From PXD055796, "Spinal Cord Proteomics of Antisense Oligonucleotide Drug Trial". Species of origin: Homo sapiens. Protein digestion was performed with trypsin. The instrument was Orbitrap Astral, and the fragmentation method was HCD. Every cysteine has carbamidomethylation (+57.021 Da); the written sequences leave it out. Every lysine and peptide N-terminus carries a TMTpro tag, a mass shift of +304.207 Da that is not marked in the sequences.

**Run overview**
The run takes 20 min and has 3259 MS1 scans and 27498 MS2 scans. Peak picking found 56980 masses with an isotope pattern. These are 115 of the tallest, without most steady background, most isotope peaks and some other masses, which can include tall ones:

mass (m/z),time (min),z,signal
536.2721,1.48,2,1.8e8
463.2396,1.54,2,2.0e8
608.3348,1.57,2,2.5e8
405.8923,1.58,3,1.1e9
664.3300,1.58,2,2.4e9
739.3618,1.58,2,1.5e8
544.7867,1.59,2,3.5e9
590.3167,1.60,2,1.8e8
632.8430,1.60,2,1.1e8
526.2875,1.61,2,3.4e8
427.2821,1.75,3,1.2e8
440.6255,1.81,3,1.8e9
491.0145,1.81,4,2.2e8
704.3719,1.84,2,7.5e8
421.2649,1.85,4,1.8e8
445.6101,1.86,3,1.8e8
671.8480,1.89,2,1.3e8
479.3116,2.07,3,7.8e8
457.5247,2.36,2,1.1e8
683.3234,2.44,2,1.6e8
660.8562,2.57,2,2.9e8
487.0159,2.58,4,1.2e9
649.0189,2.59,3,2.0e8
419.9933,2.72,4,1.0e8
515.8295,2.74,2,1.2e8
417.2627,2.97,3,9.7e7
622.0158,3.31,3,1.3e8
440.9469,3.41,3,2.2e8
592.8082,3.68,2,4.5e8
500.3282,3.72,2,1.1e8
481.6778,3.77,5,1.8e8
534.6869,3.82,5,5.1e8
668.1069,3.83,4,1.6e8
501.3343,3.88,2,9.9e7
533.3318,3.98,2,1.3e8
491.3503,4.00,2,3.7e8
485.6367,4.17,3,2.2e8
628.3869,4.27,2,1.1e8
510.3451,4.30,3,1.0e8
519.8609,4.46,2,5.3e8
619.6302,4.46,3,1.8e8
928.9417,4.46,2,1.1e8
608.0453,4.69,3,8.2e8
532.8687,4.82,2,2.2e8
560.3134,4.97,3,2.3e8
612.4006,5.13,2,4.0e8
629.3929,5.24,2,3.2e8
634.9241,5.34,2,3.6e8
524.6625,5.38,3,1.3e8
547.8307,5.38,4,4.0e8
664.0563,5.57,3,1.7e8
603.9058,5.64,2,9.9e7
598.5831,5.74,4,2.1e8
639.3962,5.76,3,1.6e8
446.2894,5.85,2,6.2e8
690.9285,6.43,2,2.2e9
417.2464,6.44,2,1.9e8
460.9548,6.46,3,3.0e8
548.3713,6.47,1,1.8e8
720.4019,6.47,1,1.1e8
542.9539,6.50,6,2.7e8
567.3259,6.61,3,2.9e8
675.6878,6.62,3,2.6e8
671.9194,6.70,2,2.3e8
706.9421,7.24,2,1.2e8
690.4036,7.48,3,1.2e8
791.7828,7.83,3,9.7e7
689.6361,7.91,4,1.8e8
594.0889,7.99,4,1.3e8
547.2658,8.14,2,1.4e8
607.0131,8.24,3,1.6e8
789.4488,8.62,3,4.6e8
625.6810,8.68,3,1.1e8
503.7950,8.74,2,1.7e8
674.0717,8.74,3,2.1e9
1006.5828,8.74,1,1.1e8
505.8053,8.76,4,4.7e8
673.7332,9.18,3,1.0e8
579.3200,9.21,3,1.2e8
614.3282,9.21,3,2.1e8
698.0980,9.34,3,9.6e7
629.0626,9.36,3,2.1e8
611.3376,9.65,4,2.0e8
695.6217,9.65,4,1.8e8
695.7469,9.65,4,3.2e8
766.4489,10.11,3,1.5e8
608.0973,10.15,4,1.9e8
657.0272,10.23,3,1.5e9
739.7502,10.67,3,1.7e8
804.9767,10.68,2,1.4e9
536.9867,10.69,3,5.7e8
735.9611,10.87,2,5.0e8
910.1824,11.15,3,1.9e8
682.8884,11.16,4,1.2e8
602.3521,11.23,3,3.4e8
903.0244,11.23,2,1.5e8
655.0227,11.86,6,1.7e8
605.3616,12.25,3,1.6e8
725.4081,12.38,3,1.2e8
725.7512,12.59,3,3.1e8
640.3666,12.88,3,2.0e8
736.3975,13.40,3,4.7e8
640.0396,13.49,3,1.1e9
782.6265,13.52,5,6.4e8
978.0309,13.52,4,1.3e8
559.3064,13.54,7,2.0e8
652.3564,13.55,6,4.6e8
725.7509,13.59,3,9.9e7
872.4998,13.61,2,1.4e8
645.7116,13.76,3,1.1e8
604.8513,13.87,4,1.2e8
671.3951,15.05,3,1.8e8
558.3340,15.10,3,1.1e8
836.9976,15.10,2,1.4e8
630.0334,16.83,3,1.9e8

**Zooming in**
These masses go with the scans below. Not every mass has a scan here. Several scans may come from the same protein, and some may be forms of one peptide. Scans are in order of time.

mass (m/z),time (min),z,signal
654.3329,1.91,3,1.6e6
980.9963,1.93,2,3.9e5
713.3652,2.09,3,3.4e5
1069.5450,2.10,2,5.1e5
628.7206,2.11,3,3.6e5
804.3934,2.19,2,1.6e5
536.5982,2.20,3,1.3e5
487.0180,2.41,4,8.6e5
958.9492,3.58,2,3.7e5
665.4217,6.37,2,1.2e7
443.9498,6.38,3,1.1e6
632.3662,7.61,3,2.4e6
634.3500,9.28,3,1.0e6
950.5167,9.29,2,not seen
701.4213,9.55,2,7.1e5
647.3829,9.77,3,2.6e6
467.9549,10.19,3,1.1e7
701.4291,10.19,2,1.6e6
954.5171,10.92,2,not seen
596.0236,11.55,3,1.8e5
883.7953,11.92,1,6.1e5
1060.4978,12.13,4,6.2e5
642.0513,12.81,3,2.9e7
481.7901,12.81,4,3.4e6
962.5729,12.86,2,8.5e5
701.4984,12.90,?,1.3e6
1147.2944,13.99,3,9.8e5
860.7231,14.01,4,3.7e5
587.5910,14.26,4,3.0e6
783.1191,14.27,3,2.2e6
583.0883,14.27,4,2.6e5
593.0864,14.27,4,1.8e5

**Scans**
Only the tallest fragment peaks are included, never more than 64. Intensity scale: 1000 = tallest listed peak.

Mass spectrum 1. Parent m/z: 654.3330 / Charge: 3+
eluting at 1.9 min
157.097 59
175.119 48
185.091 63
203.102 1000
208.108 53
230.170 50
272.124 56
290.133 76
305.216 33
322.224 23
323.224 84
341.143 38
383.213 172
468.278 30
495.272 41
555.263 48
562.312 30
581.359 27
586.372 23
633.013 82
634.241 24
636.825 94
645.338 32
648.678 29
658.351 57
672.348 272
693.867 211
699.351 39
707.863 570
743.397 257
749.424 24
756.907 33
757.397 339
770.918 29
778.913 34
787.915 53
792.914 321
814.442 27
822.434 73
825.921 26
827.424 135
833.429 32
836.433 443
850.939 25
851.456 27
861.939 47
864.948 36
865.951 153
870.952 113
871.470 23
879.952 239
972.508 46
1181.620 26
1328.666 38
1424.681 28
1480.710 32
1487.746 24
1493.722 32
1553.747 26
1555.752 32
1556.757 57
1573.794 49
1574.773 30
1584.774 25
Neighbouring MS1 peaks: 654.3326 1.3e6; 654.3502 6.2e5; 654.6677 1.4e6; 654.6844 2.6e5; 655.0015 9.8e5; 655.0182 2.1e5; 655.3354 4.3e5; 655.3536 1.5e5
Fragment assignments:
203.10 y2 +PS
290.13 y3 +S
562.31 b3 +GEA
833.43 b6 +AAE
495.27 b7(2+) +R
636.83 b10(2+) +PGE
672.35 b11(2+) +A
707.86 b12(2+) +A
757.40 b13(2+) +V
792.91 b14(2+) +A
836.43 b15(2+) +S
879.95 b16(2+) +S
185.09 y2-18
272.12 y3-18
972.51 b7-17
699.35 b12-17(2+)
827.42 b15-18(2+)
870.95 b16-18(2+)
305.22 whole tag
Top candidate: GEAAAERPGEAAVASSPS [99%]

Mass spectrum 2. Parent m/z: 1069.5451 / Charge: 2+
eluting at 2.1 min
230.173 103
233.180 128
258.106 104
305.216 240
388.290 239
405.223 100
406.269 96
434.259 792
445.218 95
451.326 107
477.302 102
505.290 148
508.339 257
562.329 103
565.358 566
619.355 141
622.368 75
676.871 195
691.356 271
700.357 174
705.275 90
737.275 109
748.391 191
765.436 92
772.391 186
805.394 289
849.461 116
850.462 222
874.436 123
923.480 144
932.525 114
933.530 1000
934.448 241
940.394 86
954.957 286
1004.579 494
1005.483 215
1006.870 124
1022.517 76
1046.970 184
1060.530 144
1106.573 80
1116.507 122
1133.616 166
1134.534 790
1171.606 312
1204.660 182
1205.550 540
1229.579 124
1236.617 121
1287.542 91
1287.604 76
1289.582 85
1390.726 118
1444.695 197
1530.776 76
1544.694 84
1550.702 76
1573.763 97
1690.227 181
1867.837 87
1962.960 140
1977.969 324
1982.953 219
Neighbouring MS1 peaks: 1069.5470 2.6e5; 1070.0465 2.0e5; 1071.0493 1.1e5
Fragment assignments:
451.33 y1 +K
508.34 y2 +G
565.36 y3 +G
765.44 y5 +AE
933.53 y7 +PA
1004.58 y8 +A
1133.62 y9 +E
1204.66 y10 +A
1390.73 y12 +GE
434.26 b1 +E
505.29 b2 +A
691.36 b4 +GE
748.39 b5 +G
805.39 b6 +G
934.45 b7 +E
1005.48 b8 +A
1134.53 b9 +E
1205.55 b10 +A
1444.70 b13 +PAA
1116.51 b9-18
406.27 a1
477.30 a2
1060.53 p-18(2+)
305.22 whole tag
Top candidate: EAGEGGEAEAPAAEGGK [99%]

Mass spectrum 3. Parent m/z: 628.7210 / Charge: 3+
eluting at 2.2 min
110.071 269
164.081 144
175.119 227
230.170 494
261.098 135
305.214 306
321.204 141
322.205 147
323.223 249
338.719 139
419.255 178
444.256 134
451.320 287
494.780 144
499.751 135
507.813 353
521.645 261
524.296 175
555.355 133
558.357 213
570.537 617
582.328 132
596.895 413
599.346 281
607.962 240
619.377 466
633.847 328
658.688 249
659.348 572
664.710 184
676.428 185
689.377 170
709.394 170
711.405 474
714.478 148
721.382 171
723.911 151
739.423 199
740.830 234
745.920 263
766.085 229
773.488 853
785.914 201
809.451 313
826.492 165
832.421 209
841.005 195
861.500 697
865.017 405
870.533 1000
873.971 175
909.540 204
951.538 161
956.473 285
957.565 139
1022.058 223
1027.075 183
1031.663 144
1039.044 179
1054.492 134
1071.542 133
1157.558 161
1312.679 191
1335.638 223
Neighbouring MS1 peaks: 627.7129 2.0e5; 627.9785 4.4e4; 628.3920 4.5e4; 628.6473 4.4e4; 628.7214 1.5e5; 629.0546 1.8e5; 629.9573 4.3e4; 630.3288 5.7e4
Fragment assignments:
451.32 y1 +K
676.43 y3 +PQ
338.72 y3(2+)
773.49 y4 +P
870.53 y5 +P
419.26 b1 +N
582.33 b2 +Y
507.81 b3(2+) +K
305.21 whole tag
Top candidate: NYKPPPQK [99%]

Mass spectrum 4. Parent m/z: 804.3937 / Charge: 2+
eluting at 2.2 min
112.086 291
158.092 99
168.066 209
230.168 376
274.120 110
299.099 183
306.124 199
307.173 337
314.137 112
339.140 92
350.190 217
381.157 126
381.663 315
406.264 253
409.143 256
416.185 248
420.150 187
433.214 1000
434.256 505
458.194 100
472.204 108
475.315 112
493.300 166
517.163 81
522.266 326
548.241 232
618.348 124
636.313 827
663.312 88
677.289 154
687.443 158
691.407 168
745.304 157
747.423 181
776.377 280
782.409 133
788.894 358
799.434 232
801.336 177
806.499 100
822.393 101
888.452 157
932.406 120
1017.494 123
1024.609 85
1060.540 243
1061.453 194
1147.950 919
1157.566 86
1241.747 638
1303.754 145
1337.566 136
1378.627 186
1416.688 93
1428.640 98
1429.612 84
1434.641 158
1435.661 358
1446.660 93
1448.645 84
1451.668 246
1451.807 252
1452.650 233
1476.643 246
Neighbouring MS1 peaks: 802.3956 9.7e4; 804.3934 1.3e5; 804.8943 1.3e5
Fragment assignments:
433.21 y4
548.24 y5 +D
677.29 y6 +E
339.14 y6(2+)
932.41 y9 +APS
1061.45 y10 +E
434.26 b1 +E
747.42 b4 +LEA
1060.54 b7 +PSE
158.09 y1-17
416.19 y4-17
458.19 y9-17(2+)
1157.57 b8-18
406.26 a1
112.09 imm(R-17)
Top candidate: ELEAPSEDNSGR [99%]

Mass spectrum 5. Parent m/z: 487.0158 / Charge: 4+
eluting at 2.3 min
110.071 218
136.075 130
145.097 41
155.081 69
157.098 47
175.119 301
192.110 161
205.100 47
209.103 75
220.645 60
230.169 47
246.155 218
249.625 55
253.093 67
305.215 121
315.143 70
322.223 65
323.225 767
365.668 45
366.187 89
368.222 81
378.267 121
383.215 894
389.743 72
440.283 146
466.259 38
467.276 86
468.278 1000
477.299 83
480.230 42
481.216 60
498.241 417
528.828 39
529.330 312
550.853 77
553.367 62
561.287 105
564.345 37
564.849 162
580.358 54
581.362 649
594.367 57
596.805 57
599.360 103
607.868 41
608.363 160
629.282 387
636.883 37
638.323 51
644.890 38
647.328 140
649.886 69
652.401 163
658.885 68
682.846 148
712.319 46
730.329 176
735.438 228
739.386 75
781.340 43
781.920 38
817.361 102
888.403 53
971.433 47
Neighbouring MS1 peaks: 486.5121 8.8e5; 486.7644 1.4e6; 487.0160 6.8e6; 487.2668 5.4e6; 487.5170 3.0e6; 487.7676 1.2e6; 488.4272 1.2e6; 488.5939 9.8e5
Fragment assignments:
175.12 y1 +R
246.16 y2 +A
383.22 y3 +H
192.11 y3(2+)
480.23 y4 +N(-nh3)
498.24 y10(2+)
682.85 y14(2+)
739.39 y15(2+) +L
468.28 b1 +Y
581.36 b2 +L
781.92 b13(2+)
366.19 y3-17
467.28 b6-17(2+)
440.28 a1
553.37 a2
209.10 internal HA
110.07 imm(H)
136.08 imm(Y)
305.22 whole tag
Top candidate: YLRAAAGGTRGSN(-nh3)HAR [35%]

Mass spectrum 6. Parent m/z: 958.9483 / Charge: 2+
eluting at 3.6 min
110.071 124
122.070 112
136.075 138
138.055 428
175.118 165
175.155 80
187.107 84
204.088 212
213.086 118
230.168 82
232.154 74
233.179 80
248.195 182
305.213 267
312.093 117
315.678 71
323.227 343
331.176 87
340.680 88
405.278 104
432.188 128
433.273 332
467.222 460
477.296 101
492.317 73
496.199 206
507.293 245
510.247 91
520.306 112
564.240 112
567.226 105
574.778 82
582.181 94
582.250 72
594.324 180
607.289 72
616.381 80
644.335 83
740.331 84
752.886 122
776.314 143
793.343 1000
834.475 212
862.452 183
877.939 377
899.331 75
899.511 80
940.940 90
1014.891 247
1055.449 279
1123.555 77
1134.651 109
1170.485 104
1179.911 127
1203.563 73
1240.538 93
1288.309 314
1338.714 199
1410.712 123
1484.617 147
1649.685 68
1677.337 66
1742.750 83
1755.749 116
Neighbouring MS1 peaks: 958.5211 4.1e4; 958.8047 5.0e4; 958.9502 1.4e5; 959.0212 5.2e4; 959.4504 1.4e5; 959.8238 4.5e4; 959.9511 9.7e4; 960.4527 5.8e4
Fragment assignments:
175.12 y1 +R
467.22 y3 +YE
582.25 y4 +D
793.34 y6 +NP
1055.45 y8 +FD
1170.49 y9 +D
1484.62 y12 +SQV
433.27 b1 +Q
520.31 b2 +S
862.45 b5 +QVD
1742.75 b12
564.24 y4-18
776.31 y6-17
405.28 a1
492.32 a2
136.08 imm(Y)
305.21 whole tag
Top candidate: QSQVDFDNPDYER [99%]

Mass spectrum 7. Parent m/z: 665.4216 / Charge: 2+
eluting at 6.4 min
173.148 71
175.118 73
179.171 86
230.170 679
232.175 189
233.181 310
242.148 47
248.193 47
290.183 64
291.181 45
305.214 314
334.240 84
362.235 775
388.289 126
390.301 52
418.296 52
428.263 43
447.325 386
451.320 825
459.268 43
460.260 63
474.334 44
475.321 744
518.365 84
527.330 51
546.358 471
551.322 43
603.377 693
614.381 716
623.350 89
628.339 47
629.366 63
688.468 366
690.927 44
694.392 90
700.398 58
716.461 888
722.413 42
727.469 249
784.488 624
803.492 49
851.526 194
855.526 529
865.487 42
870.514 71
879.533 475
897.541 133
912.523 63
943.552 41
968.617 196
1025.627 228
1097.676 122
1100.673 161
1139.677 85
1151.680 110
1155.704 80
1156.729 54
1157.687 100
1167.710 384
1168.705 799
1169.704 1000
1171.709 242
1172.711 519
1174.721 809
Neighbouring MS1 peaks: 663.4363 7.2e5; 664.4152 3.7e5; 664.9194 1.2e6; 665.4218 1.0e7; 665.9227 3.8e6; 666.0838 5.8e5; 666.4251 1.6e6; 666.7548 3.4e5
Fragment assignments:
451.32 y1 +K
614.38 y2 +Y
727.47 y3 +L
784.49 y4 +G
855.53 y5 +A
428.26 y5(2+)
968.62 y6 +I
362.24 b1 +G
475.32 b2 +I
546.36 b3 +A
603.38 b4 +G
716.46 b5 +L
879.53 b6 +Y
334.24 a1
447.33 a2
518.37 a3
688.47 a5
851.53 a6
242.15 internal IAG
305.21 whole tag
Top candidate: GIAGLYK [99%]

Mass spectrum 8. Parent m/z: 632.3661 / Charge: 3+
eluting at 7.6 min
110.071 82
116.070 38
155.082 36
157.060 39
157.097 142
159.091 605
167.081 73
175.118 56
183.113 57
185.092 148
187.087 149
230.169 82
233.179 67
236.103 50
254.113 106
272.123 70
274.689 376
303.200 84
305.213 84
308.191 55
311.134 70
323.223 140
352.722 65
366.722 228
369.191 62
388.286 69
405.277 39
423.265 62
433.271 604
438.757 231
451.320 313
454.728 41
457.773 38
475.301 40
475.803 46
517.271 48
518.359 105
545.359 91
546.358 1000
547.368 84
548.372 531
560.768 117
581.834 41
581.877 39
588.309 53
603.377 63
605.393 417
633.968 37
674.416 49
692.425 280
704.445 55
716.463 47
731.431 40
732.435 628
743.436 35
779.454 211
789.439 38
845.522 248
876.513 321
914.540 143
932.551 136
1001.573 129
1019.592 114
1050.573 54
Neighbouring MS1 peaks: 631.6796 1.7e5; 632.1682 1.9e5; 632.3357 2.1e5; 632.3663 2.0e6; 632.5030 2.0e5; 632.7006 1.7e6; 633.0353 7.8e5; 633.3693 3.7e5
Fragment assignments:
451.32 y1 +K
548.37 y2 +P
274.69 y2(2+)
605.39 y3 +G
303.20 y3(2+)
692.43 y4 +S
779.45 y5 +S
876.51 y6 +P
438.76 y6(2+)
1050.57 y8 +SS
433.27 b1 +Q
546.36 b2 +I
732.44 b3 +W
845.52 b4 +L
932.55 b5 +S
1019.59 b6 +S
674.42 y4-18
914.54 b5-18
1001.57 b6-18
405.28 a1
518.36 a2
704.45 a3
155.08 internal GP
157.10 internal SP-28
167.08 internal SP-18
185.09 internal SP
254.11 internal SSP-18
272.12 internal SSP
159.09 imm(W)
305.21 whole tag
Top candidate: QIWLSSPSSGPK [99%]

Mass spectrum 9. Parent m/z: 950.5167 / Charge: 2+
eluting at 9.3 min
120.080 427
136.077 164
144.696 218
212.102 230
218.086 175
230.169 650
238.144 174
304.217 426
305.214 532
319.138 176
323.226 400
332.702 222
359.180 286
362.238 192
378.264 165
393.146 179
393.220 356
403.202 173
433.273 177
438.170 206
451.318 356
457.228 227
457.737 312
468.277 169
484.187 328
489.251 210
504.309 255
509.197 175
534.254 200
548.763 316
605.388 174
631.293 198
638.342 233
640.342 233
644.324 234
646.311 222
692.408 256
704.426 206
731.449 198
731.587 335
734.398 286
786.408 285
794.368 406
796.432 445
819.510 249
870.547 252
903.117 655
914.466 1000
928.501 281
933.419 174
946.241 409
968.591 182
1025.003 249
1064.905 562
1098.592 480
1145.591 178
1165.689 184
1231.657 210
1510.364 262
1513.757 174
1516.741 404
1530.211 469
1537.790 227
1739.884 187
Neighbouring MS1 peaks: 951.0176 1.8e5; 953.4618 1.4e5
Fragment assignments:
451.32 y1 +K
468.28 b1 +Y
786.41 b4 +GNF
914.47 b5 +Q
692.41 y3-18
120.08 imm(F)
136.08 imm(Y)
305.21 whole tag
Top candidate: YGNFQLYQMK [70%]

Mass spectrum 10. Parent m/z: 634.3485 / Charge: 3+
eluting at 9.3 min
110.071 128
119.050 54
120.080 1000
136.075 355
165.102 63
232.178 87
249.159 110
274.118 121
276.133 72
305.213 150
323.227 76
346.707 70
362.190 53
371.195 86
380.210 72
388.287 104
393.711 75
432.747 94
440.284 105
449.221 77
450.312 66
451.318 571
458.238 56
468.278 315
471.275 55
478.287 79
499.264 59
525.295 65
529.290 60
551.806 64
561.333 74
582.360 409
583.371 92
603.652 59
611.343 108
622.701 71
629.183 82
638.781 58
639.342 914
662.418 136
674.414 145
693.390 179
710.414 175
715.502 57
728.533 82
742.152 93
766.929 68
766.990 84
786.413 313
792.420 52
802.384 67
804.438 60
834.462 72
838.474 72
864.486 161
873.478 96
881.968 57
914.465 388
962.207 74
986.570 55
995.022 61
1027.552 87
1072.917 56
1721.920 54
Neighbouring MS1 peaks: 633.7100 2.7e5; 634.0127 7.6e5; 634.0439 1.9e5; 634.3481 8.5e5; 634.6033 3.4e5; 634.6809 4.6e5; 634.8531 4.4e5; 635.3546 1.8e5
Fragment assignments:
451.32 y1 +K
582.36 y2 +M
710.41 y3 +Q
873.48 y4 +Y
986.57 y5 +L
468.28 b1 +Y
525.30 b2 +G
639.34 b3 +N
786.41 b4 +F
914.47 b5 +Q
1027.55 b6 +L
693.39 y3-17
440.28 a1
611.34 a3
276.13 internal FQ
120.08 imm(F)
136.08 imm(Y)
305.21 whole tag
Top candidate: YGNFQLYQMK via the M+1 peak [99%]

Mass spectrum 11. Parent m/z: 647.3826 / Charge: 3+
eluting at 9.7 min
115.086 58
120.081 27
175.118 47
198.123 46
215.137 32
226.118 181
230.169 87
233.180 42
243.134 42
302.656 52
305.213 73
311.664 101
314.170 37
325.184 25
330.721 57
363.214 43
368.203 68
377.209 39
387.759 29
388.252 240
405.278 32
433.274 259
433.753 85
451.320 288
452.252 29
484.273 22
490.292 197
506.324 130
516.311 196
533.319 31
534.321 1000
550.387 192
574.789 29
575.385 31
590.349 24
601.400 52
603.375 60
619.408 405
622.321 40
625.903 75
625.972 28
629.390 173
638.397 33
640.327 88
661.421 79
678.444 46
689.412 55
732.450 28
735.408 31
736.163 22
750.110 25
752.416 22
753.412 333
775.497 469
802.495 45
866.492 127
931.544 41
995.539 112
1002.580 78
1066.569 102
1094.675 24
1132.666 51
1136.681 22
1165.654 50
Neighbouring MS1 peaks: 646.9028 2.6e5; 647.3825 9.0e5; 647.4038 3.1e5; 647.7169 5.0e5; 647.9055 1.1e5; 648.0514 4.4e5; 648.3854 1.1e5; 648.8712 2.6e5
Fragment assignments:
451.32 y1 +K
550.39 y2 +V
678.44 y3 +Q
775.50 y4 +P
388.25 y4(2+)
452.25 b1 +M(ox)
640.33 b3 +TS
753.41 b4 +I
866.49 b5 +L
995.54 b6 +E
1066.57 b7 +A
1165.65 b8 +V
661.42 y3-17
622.32 b3-18
689.41 b4-64
735.41 b4-18
802.50 b5-64
931.54 b6-64
1002.58 b7-64
314.17 internal LEA
325.18 internal VPQ
305.21 whole tag
Top candidate: M(ox)TSILEAVPQVK [99%]

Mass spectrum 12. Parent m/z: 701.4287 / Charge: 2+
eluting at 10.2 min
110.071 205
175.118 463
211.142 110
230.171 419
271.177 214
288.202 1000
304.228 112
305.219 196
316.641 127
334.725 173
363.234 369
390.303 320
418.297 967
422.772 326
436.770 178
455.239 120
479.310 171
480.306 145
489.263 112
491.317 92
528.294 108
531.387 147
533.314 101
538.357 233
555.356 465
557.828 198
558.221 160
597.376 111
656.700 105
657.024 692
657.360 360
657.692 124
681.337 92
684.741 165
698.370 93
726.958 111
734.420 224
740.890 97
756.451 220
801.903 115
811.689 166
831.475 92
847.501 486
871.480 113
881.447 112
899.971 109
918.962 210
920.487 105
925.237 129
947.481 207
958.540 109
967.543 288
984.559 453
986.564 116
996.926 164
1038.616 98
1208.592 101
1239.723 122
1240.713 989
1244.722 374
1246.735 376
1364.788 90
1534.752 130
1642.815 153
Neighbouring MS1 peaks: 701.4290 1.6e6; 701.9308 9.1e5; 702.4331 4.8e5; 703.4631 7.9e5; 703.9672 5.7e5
Fragment assignments:
175.12 y1 +R
288.20 y2 +I
734.42 y6
847.50 y7 +L
984.56 y8 +H
418.30 b1 +L
555.36 b2 +H
363.23 b4(2+) +LG
436.77 b5(2+) +F
557.83 b7(2+) +IE
271.18 y2-17
390.30 a1
455.24 internal HLGF
110.07 imm(H)
Top candidate: LHLGFIEIR [99%]

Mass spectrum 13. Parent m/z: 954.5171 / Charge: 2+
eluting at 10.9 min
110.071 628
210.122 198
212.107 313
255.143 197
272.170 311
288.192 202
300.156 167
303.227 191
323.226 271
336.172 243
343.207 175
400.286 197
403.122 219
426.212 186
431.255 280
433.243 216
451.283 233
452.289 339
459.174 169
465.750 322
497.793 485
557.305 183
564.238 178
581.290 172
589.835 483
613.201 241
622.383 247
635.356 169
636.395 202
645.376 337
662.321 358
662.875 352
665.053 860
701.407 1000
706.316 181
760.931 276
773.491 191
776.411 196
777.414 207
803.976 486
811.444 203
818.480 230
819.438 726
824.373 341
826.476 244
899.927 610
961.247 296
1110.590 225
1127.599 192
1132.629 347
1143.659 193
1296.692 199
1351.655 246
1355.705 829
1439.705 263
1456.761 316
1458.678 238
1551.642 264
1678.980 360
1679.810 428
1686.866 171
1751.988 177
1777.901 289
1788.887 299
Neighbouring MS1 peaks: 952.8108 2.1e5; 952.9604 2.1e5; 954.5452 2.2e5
Fragment assignments:
272.17 y2 +PR
343.21 y3 +A
776.41 y7
1355.71 y13
1456.76 y14 +T
452.29 b1 +F
1132.63 b8
255.14 y2-17
1127.60 y11-17
1439.71 y14-17
622.38 a3
Top candidate: FTPNPSAIFQASAPR [90%]

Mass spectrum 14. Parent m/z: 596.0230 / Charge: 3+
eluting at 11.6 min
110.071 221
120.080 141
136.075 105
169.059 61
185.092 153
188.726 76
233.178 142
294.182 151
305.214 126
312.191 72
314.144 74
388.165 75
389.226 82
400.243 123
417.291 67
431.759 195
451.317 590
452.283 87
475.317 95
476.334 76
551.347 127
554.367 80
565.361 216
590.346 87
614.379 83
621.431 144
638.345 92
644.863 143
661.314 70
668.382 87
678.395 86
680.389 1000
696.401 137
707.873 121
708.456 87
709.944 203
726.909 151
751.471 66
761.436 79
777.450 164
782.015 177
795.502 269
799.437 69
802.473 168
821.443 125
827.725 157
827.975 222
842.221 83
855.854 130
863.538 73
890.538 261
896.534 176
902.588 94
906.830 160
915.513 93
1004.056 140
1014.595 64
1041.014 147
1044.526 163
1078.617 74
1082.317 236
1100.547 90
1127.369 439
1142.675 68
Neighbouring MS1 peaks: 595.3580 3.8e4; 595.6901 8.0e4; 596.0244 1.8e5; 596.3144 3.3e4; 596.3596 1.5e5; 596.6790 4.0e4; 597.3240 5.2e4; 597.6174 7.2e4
Fragment assignments:
451.32 y1 +K
621.43 y3 +GI
708.46 y4 +S
795.50 y5 +S
896.53 y6 +T
452.28 b1 +F
565.36 b2 +L
680.39 b3 +D
777.45 b4 +P
890.54 b5 +I
1078.62 b7 +TS
590.35 p-17(3+)
294.18 internal PIT-18
312.19 internal PIT
120.08 imm(F)
305.21 whole tag
Top candidate: FLDPITSSGIK [99%]

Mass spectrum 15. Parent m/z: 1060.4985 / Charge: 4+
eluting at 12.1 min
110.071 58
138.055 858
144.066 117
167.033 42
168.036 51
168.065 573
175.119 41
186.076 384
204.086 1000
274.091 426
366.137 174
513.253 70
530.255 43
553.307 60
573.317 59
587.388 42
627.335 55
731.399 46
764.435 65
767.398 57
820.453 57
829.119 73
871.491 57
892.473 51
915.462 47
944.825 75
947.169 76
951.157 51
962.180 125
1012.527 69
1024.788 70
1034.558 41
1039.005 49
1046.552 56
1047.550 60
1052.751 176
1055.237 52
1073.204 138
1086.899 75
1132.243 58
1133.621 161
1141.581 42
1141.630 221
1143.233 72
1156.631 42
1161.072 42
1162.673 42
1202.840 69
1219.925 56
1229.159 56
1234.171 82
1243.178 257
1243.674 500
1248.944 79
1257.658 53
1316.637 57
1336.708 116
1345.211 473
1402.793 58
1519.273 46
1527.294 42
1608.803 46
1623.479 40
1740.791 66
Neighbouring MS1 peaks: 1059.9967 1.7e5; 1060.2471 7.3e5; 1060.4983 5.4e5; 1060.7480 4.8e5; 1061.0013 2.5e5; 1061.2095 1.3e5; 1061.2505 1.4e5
Fragment assignments:
175.12 y1 +R
513.25 y4 +SHN
1402.79 y12
767.40 b4
820.45 b12-17(2+)
138.06 HexNAc fragment oxonium
144.07 HexNAc fragment oxonium
168.07 HexNAc-2H2O oxonium
186.08 HexNAc-H2O oxonium
204.09 HexNAc oxonium
274.09 NeuAc-H2O oxonium
366.14 HexHexNAc oxonium
829.12 Y1(3+)
1141.63 Y0(2+)
1243.18 Y1(2+)
110.07 imm(H)
1243.67 Y1(2+) 13C
Top candidate: NSFN(HexNAc5Hex4NeuAc1)ISNLLVLHLSHNR via the M+2 peak [90%]

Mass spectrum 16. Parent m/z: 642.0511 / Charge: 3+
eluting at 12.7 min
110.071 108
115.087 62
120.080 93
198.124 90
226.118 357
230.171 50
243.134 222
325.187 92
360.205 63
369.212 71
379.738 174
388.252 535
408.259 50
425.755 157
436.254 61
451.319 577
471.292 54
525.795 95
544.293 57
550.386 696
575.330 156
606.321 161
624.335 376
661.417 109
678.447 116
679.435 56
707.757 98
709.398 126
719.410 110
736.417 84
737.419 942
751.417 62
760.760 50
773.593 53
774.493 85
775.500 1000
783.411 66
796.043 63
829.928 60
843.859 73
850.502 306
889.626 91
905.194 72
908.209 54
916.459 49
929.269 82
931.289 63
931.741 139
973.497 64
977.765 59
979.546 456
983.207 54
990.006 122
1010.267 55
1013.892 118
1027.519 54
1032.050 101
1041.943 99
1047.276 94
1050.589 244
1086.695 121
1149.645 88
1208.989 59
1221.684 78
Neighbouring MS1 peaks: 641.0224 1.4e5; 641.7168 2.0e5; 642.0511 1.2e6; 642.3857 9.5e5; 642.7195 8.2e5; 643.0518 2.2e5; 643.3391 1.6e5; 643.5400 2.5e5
Compared with scan 11, this peptide measures about 15.99 Da lighter. Recurring here: that scan's y1, y2, y3, y4 and y4(2+). Shifted by that mass: that scan's b1 to 436.25, b3 to 624.34, b4 to 737.42, b5 to 850.50, b6 to 979.55.
Fragment assignments:
451.32 y1 +K
550.39 y2 +V
678.45 y3 +Q
775.50 y4 +P
388.25 y4(2+)
436.25 b1 +M
624.34 b3 +TS
737.42 b4 +I
850.50 b5 +L
979.55 b6 +E
1050.59 b7 +A
1149.65 b8 +V
661.42 y3-17
379.74 y4-17(2+)
606.32 b3-18
719.41 b4-18
408.26 a1
198.12 internal PQ-28
226.12 internal PQ
243.13 internal LE
325.19 internal VPQ
Top candidate: MTSILEAVPQVK [99%]

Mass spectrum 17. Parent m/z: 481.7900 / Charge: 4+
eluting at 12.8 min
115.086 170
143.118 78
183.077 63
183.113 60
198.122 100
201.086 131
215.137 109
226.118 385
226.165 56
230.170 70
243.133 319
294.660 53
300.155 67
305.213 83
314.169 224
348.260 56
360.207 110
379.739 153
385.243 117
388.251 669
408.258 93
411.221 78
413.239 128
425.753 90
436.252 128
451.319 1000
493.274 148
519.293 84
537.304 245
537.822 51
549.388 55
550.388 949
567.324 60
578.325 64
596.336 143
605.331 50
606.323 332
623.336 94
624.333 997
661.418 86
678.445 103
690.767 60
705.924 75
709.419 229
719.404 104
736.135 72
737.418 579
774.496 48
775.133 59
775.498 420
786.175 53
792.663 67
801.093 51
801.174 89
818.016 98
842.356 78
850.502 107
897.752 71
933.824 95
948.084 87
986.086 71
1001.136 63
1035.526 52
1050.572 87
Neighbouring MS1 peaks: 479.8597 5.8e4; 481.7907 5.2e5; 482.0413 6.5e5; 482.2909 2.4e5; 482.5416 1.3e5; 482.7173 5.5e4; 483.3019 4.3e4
The same neutral mass as scan 16, at another charge and at about the same time. Shared peaks include scan 16's b4, b5, b7, y1, y2, y3, y4 and y4(2+).
Fragment assignments:
451.32 y1 +K
226.17 y1(2+)
550.39 y2 +V
678.45 y3 +Q
775.50 y4 +P
388.25 y4(2+)
537.82 y7(2+) +EAV
436.25 b1 +M
537.30 b2 +T
624.33 b3 +S
737.42 b4 +I
850.50 b5 +L
1050.57 b7 +EA
661.42 y3-17
379.74 y4-17(2+)
519.29 b2-18
606.32 b3-18
719.40 b4-18
408.26 a1
596.34 a3
709.42 a4
183.08 internal EA-18
198.12 internal PQ-28
201.09 internal EA
215.14 internal LE-28
226.12 internal PQ
243.13 internal LE
300.16 internal EAV
314.17 internal LEA
413.24 internal LEAV
305.21 whole tag
Top candidate: MTSILEAVPQVK [99%]

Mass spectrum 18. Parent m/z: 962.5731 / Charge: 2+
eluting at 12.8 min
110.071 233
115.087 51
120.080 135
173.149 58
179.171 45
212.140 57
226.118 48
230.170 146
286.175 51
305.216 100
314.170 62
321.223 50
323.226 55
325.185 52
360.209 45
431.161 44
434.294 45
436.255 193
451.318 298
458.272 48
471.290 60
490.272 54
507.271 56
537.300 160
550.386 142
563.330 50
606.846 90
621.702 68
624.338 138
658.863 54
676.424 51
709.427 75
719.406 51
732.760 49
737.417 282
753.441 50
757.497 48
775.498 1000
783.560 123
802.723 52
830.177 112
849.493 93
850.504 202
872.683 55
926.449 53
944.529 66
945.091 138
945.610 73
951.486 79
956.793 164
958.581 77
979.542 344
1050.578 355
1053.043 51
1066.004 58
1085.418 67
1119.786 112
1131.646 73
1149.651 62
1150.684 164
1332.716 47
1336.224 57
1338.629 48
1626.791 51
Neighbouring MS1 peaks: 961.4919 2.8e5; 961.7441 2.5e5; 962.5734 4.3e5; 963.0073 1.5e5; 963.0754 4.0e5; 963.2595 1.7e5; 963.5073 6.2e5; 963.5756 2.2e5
Same neutral mass as scan 16, in a different charge state and at about the same time. Shared peaks include that scan's b4, b5, b6, b7, b8, y1, y2 and y4.
Fragment assignments:
451.32 y1 +K
550.39 y2 +V
775.50 y4 +PQ
945.61 y6 +AV
436.26 b1 +M
537.30 b2 +T
624.34 b3 +S
737.42 b4 +I
850.50 b5 +L
979.54 b6 +E
1050.58 b7 +A
1149.65 b8 +V
434.29 y1-17
719.41 b4-18
1131.65 b8-18
709.43 a4
226.12 internal PQ
314.17 internal LEA
325.19 internal VPQ
305.22 whole tag
Top candidate: MTSILEAVPQVK [99%]

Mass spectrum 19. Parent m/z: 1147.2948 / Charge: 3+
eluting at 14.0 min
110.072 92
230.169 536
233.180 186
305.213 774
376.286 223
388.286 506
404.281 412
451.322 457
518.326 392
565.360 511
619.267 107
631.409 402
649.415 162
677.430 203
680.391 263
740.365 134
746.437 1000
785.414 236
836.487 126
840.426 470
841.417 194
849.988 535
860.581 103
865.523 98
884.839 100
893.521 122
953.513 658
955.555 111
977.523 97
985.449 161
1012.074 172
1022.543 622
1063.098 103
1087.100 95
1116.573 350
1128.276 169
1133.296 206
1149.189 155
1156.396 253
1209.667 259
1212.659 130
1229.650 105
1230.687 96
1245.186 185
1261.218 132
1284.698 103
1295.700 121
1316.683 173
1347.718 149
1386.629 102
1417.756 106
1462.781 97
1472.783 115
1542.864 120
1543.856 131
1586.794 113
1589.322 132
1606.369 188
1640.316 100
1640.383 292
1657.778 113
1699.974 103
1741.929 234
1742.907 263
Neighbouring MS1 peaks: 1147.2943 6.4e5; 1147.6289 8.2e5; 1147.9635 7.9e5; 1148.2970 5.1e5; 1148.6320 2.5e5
Fragment assignments:
451.32 y1 +K
565.36 y2 +N
680.39 y3 +D
840.43 y4 +C
953.51 y5 +L
1116.57 y6 +Y
1229.65 y7 +L
1316.68 y8 +S
1417.76 y9 +T
1741.93 y12 +PIN
1209.67 y15(2+) +PFK
1347.72 y17(2+) +FE
404.28 b1 +V
518.33 b2 +N
631.41 b3 +I
746.44 b4 +D
893.52 b5 +F
1022.54 b6 +E
849.99 b9(2+) +PFK
1012.07 b12(2+) +PIN
376.29 a1
677.43 internal PFK
305.21 whole tag
Top candidate: VNIDFEPFKPINTSLYLCDNK [99%]

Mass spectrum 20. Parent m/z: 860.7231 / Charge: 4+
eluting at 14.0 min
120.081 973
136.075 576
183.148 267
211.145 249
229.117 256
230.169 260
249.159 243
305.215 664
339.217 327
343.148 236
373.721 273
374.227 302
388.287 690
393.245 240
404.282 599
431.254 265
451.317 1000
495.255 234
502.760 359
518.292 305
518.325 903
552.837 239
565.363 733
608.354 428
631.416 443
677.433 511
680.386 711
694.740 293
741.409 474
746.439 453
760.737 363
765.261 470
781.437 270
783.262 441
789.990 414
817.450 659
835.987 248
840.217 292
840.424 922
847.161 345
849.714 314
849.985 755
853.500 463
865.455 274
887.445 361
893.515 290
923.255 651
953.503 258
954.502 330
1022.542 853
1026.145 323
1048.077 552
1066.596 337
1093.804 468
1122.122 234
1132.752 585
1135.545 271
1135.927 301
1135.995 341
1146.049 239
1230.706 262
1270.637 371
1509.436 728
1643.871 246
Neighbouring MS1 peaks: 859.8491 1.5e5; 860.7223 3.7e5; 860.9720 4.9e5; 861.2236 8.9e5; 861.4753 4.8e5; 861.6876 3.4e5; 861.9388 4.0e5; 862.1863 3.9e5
Same neutral mass as scan 19, in a different charge state and at about the same time. Recurring here: that scan's b5, b6, b9(2+), y1, y2, y3, y4 and y5.
Fragment assignments:
451.32 y1 +K
565.36 y2 +N
680.39 y3 +D
840.42 y4 +C
953.50 y5 +L
404.28 b1 +V
518.33 b2 +N
631.42 b3 +I
746.44 b4 +D
893.52 b5 +F
1022.54 b6 +E
849.99 b9(2+) +PFK
677.43 internal PFK
120.08 imm(F)
136.08 imm(Y)
305.22 whole tag
Top candidate: VNIDFEPFKPINTSLYLCDNK [99%]

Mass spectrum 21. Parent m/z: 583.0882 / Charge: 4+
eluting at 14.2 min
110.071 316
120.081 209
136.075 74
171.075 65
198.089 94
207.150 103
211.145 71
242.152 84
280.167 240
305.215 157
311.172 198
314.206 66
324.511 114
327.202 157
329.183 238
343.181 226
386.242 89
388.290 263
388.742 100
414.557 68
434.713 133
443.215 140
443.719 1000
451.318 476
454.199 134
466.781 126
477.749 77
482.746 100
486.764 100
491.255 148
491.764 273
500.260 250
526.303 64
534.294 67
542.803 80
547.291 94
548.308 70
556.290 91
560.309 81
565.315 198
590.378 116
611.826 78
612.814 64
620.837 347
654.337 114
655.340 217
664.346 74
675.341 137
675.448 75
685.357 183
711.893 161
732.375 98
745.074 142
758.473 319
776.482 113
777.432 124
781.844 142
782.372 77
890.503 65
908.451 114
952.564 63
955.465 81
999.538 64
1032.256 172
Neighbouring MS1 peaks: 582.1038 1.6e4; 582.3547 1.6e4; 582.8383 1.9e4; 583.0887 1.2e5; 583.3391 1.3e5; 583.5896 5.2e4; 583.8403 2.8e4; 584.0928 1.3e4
Fragment assignments:
451.32 y1 +K
776.48 y4 +ET(-h2o)L
388.74 y4(2+)
685.36 b3 +NEH
343.18 b3(2+)
443.72 b5(2+) +NS
500.26 b6(2+) +I
620.84 b8(2+) +LQ
664.35 b9(2+) +S
777.43 b11(2+) +LL
758.47 y4-18
782.37 b4-17
434.71 b5-18(2+)
491.26 b6-18(2+)
611.83 b8-18(2+)
655.34 b9-18(2+)
311.17 internal LQS-18
314.21 internal SIL
329.18 internal LQS
110.07 imm(H)
305.22 whole tag
Top candidate: NEHNSILQSLLET(-h2o)LK [60%]; alternatively NEHNSILQSLLE(-h2o)TLK [25%]
The peaks do not settle the modification site.

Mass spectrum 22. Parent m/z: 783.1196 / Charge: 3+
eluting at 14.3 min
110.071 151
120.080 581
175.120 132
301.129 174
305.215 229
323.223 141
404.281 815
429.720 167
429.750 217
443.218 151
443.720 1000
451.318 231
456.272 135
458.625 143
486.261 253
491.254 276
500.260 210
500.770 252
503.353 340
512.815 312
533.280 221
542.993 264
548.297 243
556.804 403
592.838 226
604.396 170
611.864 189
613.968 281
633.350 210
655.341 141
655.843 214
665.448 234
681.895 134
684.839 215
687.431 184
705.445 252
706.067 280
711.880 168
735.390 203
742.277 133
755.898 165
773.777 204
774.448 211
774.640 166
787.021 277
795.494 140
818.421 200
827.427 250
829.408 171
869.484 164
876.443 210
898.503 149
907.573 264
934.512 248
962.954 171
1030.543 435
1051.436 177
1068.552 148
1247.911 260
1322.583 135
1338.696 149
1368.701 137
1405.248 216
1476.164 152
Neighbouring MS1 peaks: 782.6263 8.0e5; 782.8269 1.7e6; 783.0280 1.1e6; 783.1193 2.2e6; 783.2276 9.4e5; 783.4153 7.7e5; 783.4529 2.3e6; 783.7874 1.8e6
Fragment assignments:
451.32 y1 +K
665.45 y3 +TL
907.57 y5 +LE
548.30 b2 +NE
443.72 b5(2+) +HNS
500.26 b6(2+) +I
556.80 b7(2+) +L
491.25 b6-18(2+)
655.34 b9-18(2+)
711.88 b10-18(2+)
110.07 imm(H)
305.22 whole tag
655.84 b9-18(2+) 13C
Top candidate: NEHNSILQSLLETLK [98%]

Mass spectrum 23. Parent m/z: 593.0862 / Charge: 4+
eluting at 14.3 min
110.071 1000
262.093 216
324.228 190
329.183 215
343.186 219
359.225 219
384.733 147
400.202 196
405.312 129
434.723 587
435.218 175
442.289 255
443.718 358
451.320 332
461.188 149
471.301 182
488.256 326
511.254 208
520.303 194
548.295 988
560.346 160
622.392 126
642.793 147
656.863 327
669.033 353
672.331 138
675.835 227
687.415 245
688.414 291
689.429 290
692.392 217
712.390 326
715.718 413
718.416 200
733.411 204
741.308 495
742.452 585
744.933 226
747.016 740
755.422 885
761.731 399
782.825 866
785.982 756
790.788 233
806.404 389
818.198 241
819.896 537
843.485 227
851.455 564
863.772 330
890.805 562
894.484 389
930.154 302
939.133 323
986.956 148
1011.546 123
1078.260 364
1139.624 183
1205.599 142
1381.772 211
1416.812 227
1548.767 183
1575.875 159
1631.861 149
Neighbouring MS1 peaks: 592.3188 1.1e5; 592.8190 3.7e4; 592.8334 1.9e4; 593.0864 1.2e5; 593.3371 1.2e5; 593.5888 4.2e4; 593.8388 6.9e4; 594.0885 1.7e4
Fragment assignments: no ion series assigned
Top candidate: no peptide assigned

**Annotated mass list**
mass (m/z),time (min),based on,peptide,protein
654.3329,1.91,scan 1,GEAAAERPGEAAVASSPS,MARCKS
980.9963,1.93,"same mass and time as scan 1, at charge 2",GEAAAERPGEAAVASSPS,MARCKS
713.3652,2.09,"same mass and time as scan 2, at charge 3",EAGEGGEAEAPAAEGGK,MARCKS
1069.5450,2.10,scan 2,EAGEGGEAEAPAAEGGK,MARCKS
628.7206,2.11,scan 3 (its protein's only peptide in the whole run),NYKPPPQK,ARHGDIB (rests on one peptide)
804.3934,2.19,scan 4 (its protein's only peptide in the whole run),ELEAPSEDNSGR,BCAN (rests on one peptide)
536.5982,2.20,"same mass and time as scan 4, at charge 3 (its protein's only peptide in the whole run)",ELEAPSEDNSGR,BCAN (rests on one peptide)
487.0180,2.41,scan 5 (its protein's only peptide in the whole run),YLRAAAGGTRGSN(-nh3)HAR (only a guess),"CDKN2A, if the peptide is right (rests on one peptide)"
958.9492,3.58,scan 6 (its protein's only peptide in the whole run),QSQVDFDNPDYER,HIF1AN (rests on one peptide)
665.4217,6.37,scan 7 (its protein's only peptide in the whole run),GIAGLYK,SLC25A22 (rests on one peptide)
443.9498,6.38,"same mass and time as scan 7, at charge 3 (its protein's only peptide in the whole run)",GIAGLYK,SLC25A22 (rests on one peptide)
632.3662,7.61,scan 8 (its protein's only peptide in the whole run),QIWLSSPSSGPK,FXN (rests on one peptide)
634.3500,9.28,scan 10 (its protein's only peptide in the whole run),YGNFQLYQMK via the M+1 peak,IFIT2 (rests on one peptide)
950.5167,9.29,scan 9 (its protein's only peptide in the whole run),YGNFQLYQMK (uncertain),"IFIT2, if the peptide is right (rests on one peptide)"
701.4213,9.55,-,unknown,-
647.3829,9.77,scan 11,M(ox)TSILEAVPQVK,GMPR
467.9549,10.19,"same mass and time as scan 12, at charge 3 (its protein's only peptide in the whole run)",LHLGFIEIR,LUC7L2 (rests on one peptide)
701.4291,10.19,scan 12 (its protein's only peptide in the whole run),LHLGFIEIR,LUC7L2 (rests on one peptide)
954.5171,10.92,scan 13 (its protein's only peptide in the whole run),FTPNPSAIFQASAPR,MAP6D1 (rests on one peptide)
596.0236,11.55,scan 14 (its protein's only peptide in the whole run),FLDPITSSGIK,ABHD12 (rests on one peptide)
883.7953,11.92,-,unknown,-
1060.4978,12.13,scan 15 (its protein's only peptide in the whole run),NSFN(HexNAc5Hex4NeuAc1)ISNLLVLHLSHNR via the M+2 peak,PRELP (rests on one peptide)
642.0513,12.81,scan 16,MTSILEAVPQVK,GMPR
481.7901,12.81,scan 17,MTSILEAVPQVK,GMPR
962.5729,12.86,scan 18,MTSILEAVPQVK,GMPR
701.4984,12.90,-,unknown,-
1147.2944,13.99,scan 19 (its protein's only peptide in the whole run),VNIDFEPFKPINTSLYLCDNK,ETF1 (rests on one peptide)
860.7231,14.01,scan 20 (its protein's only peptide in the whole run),VNIDFEPFKPINTSLYLCDNK,ETF1 (rests on one peptide)
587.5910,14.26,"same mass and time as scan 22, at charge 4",NEHNSILQSLLETLK,KLC1
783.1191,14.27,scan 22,NEHNSILQSLLETLK,KLC1
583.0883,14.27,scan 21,NEHNSILQSLLET(-h2o)LK (site uncertain),KLC1
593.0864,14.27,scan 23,unknown,-

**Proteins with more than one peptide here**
- Scans 1 and 2: 2 peptides of Myristoylated alanine-rich C-kinase substrate (MARCKS, P29966). These scans cover residues 12-29 and 177-193 of its 332 residues.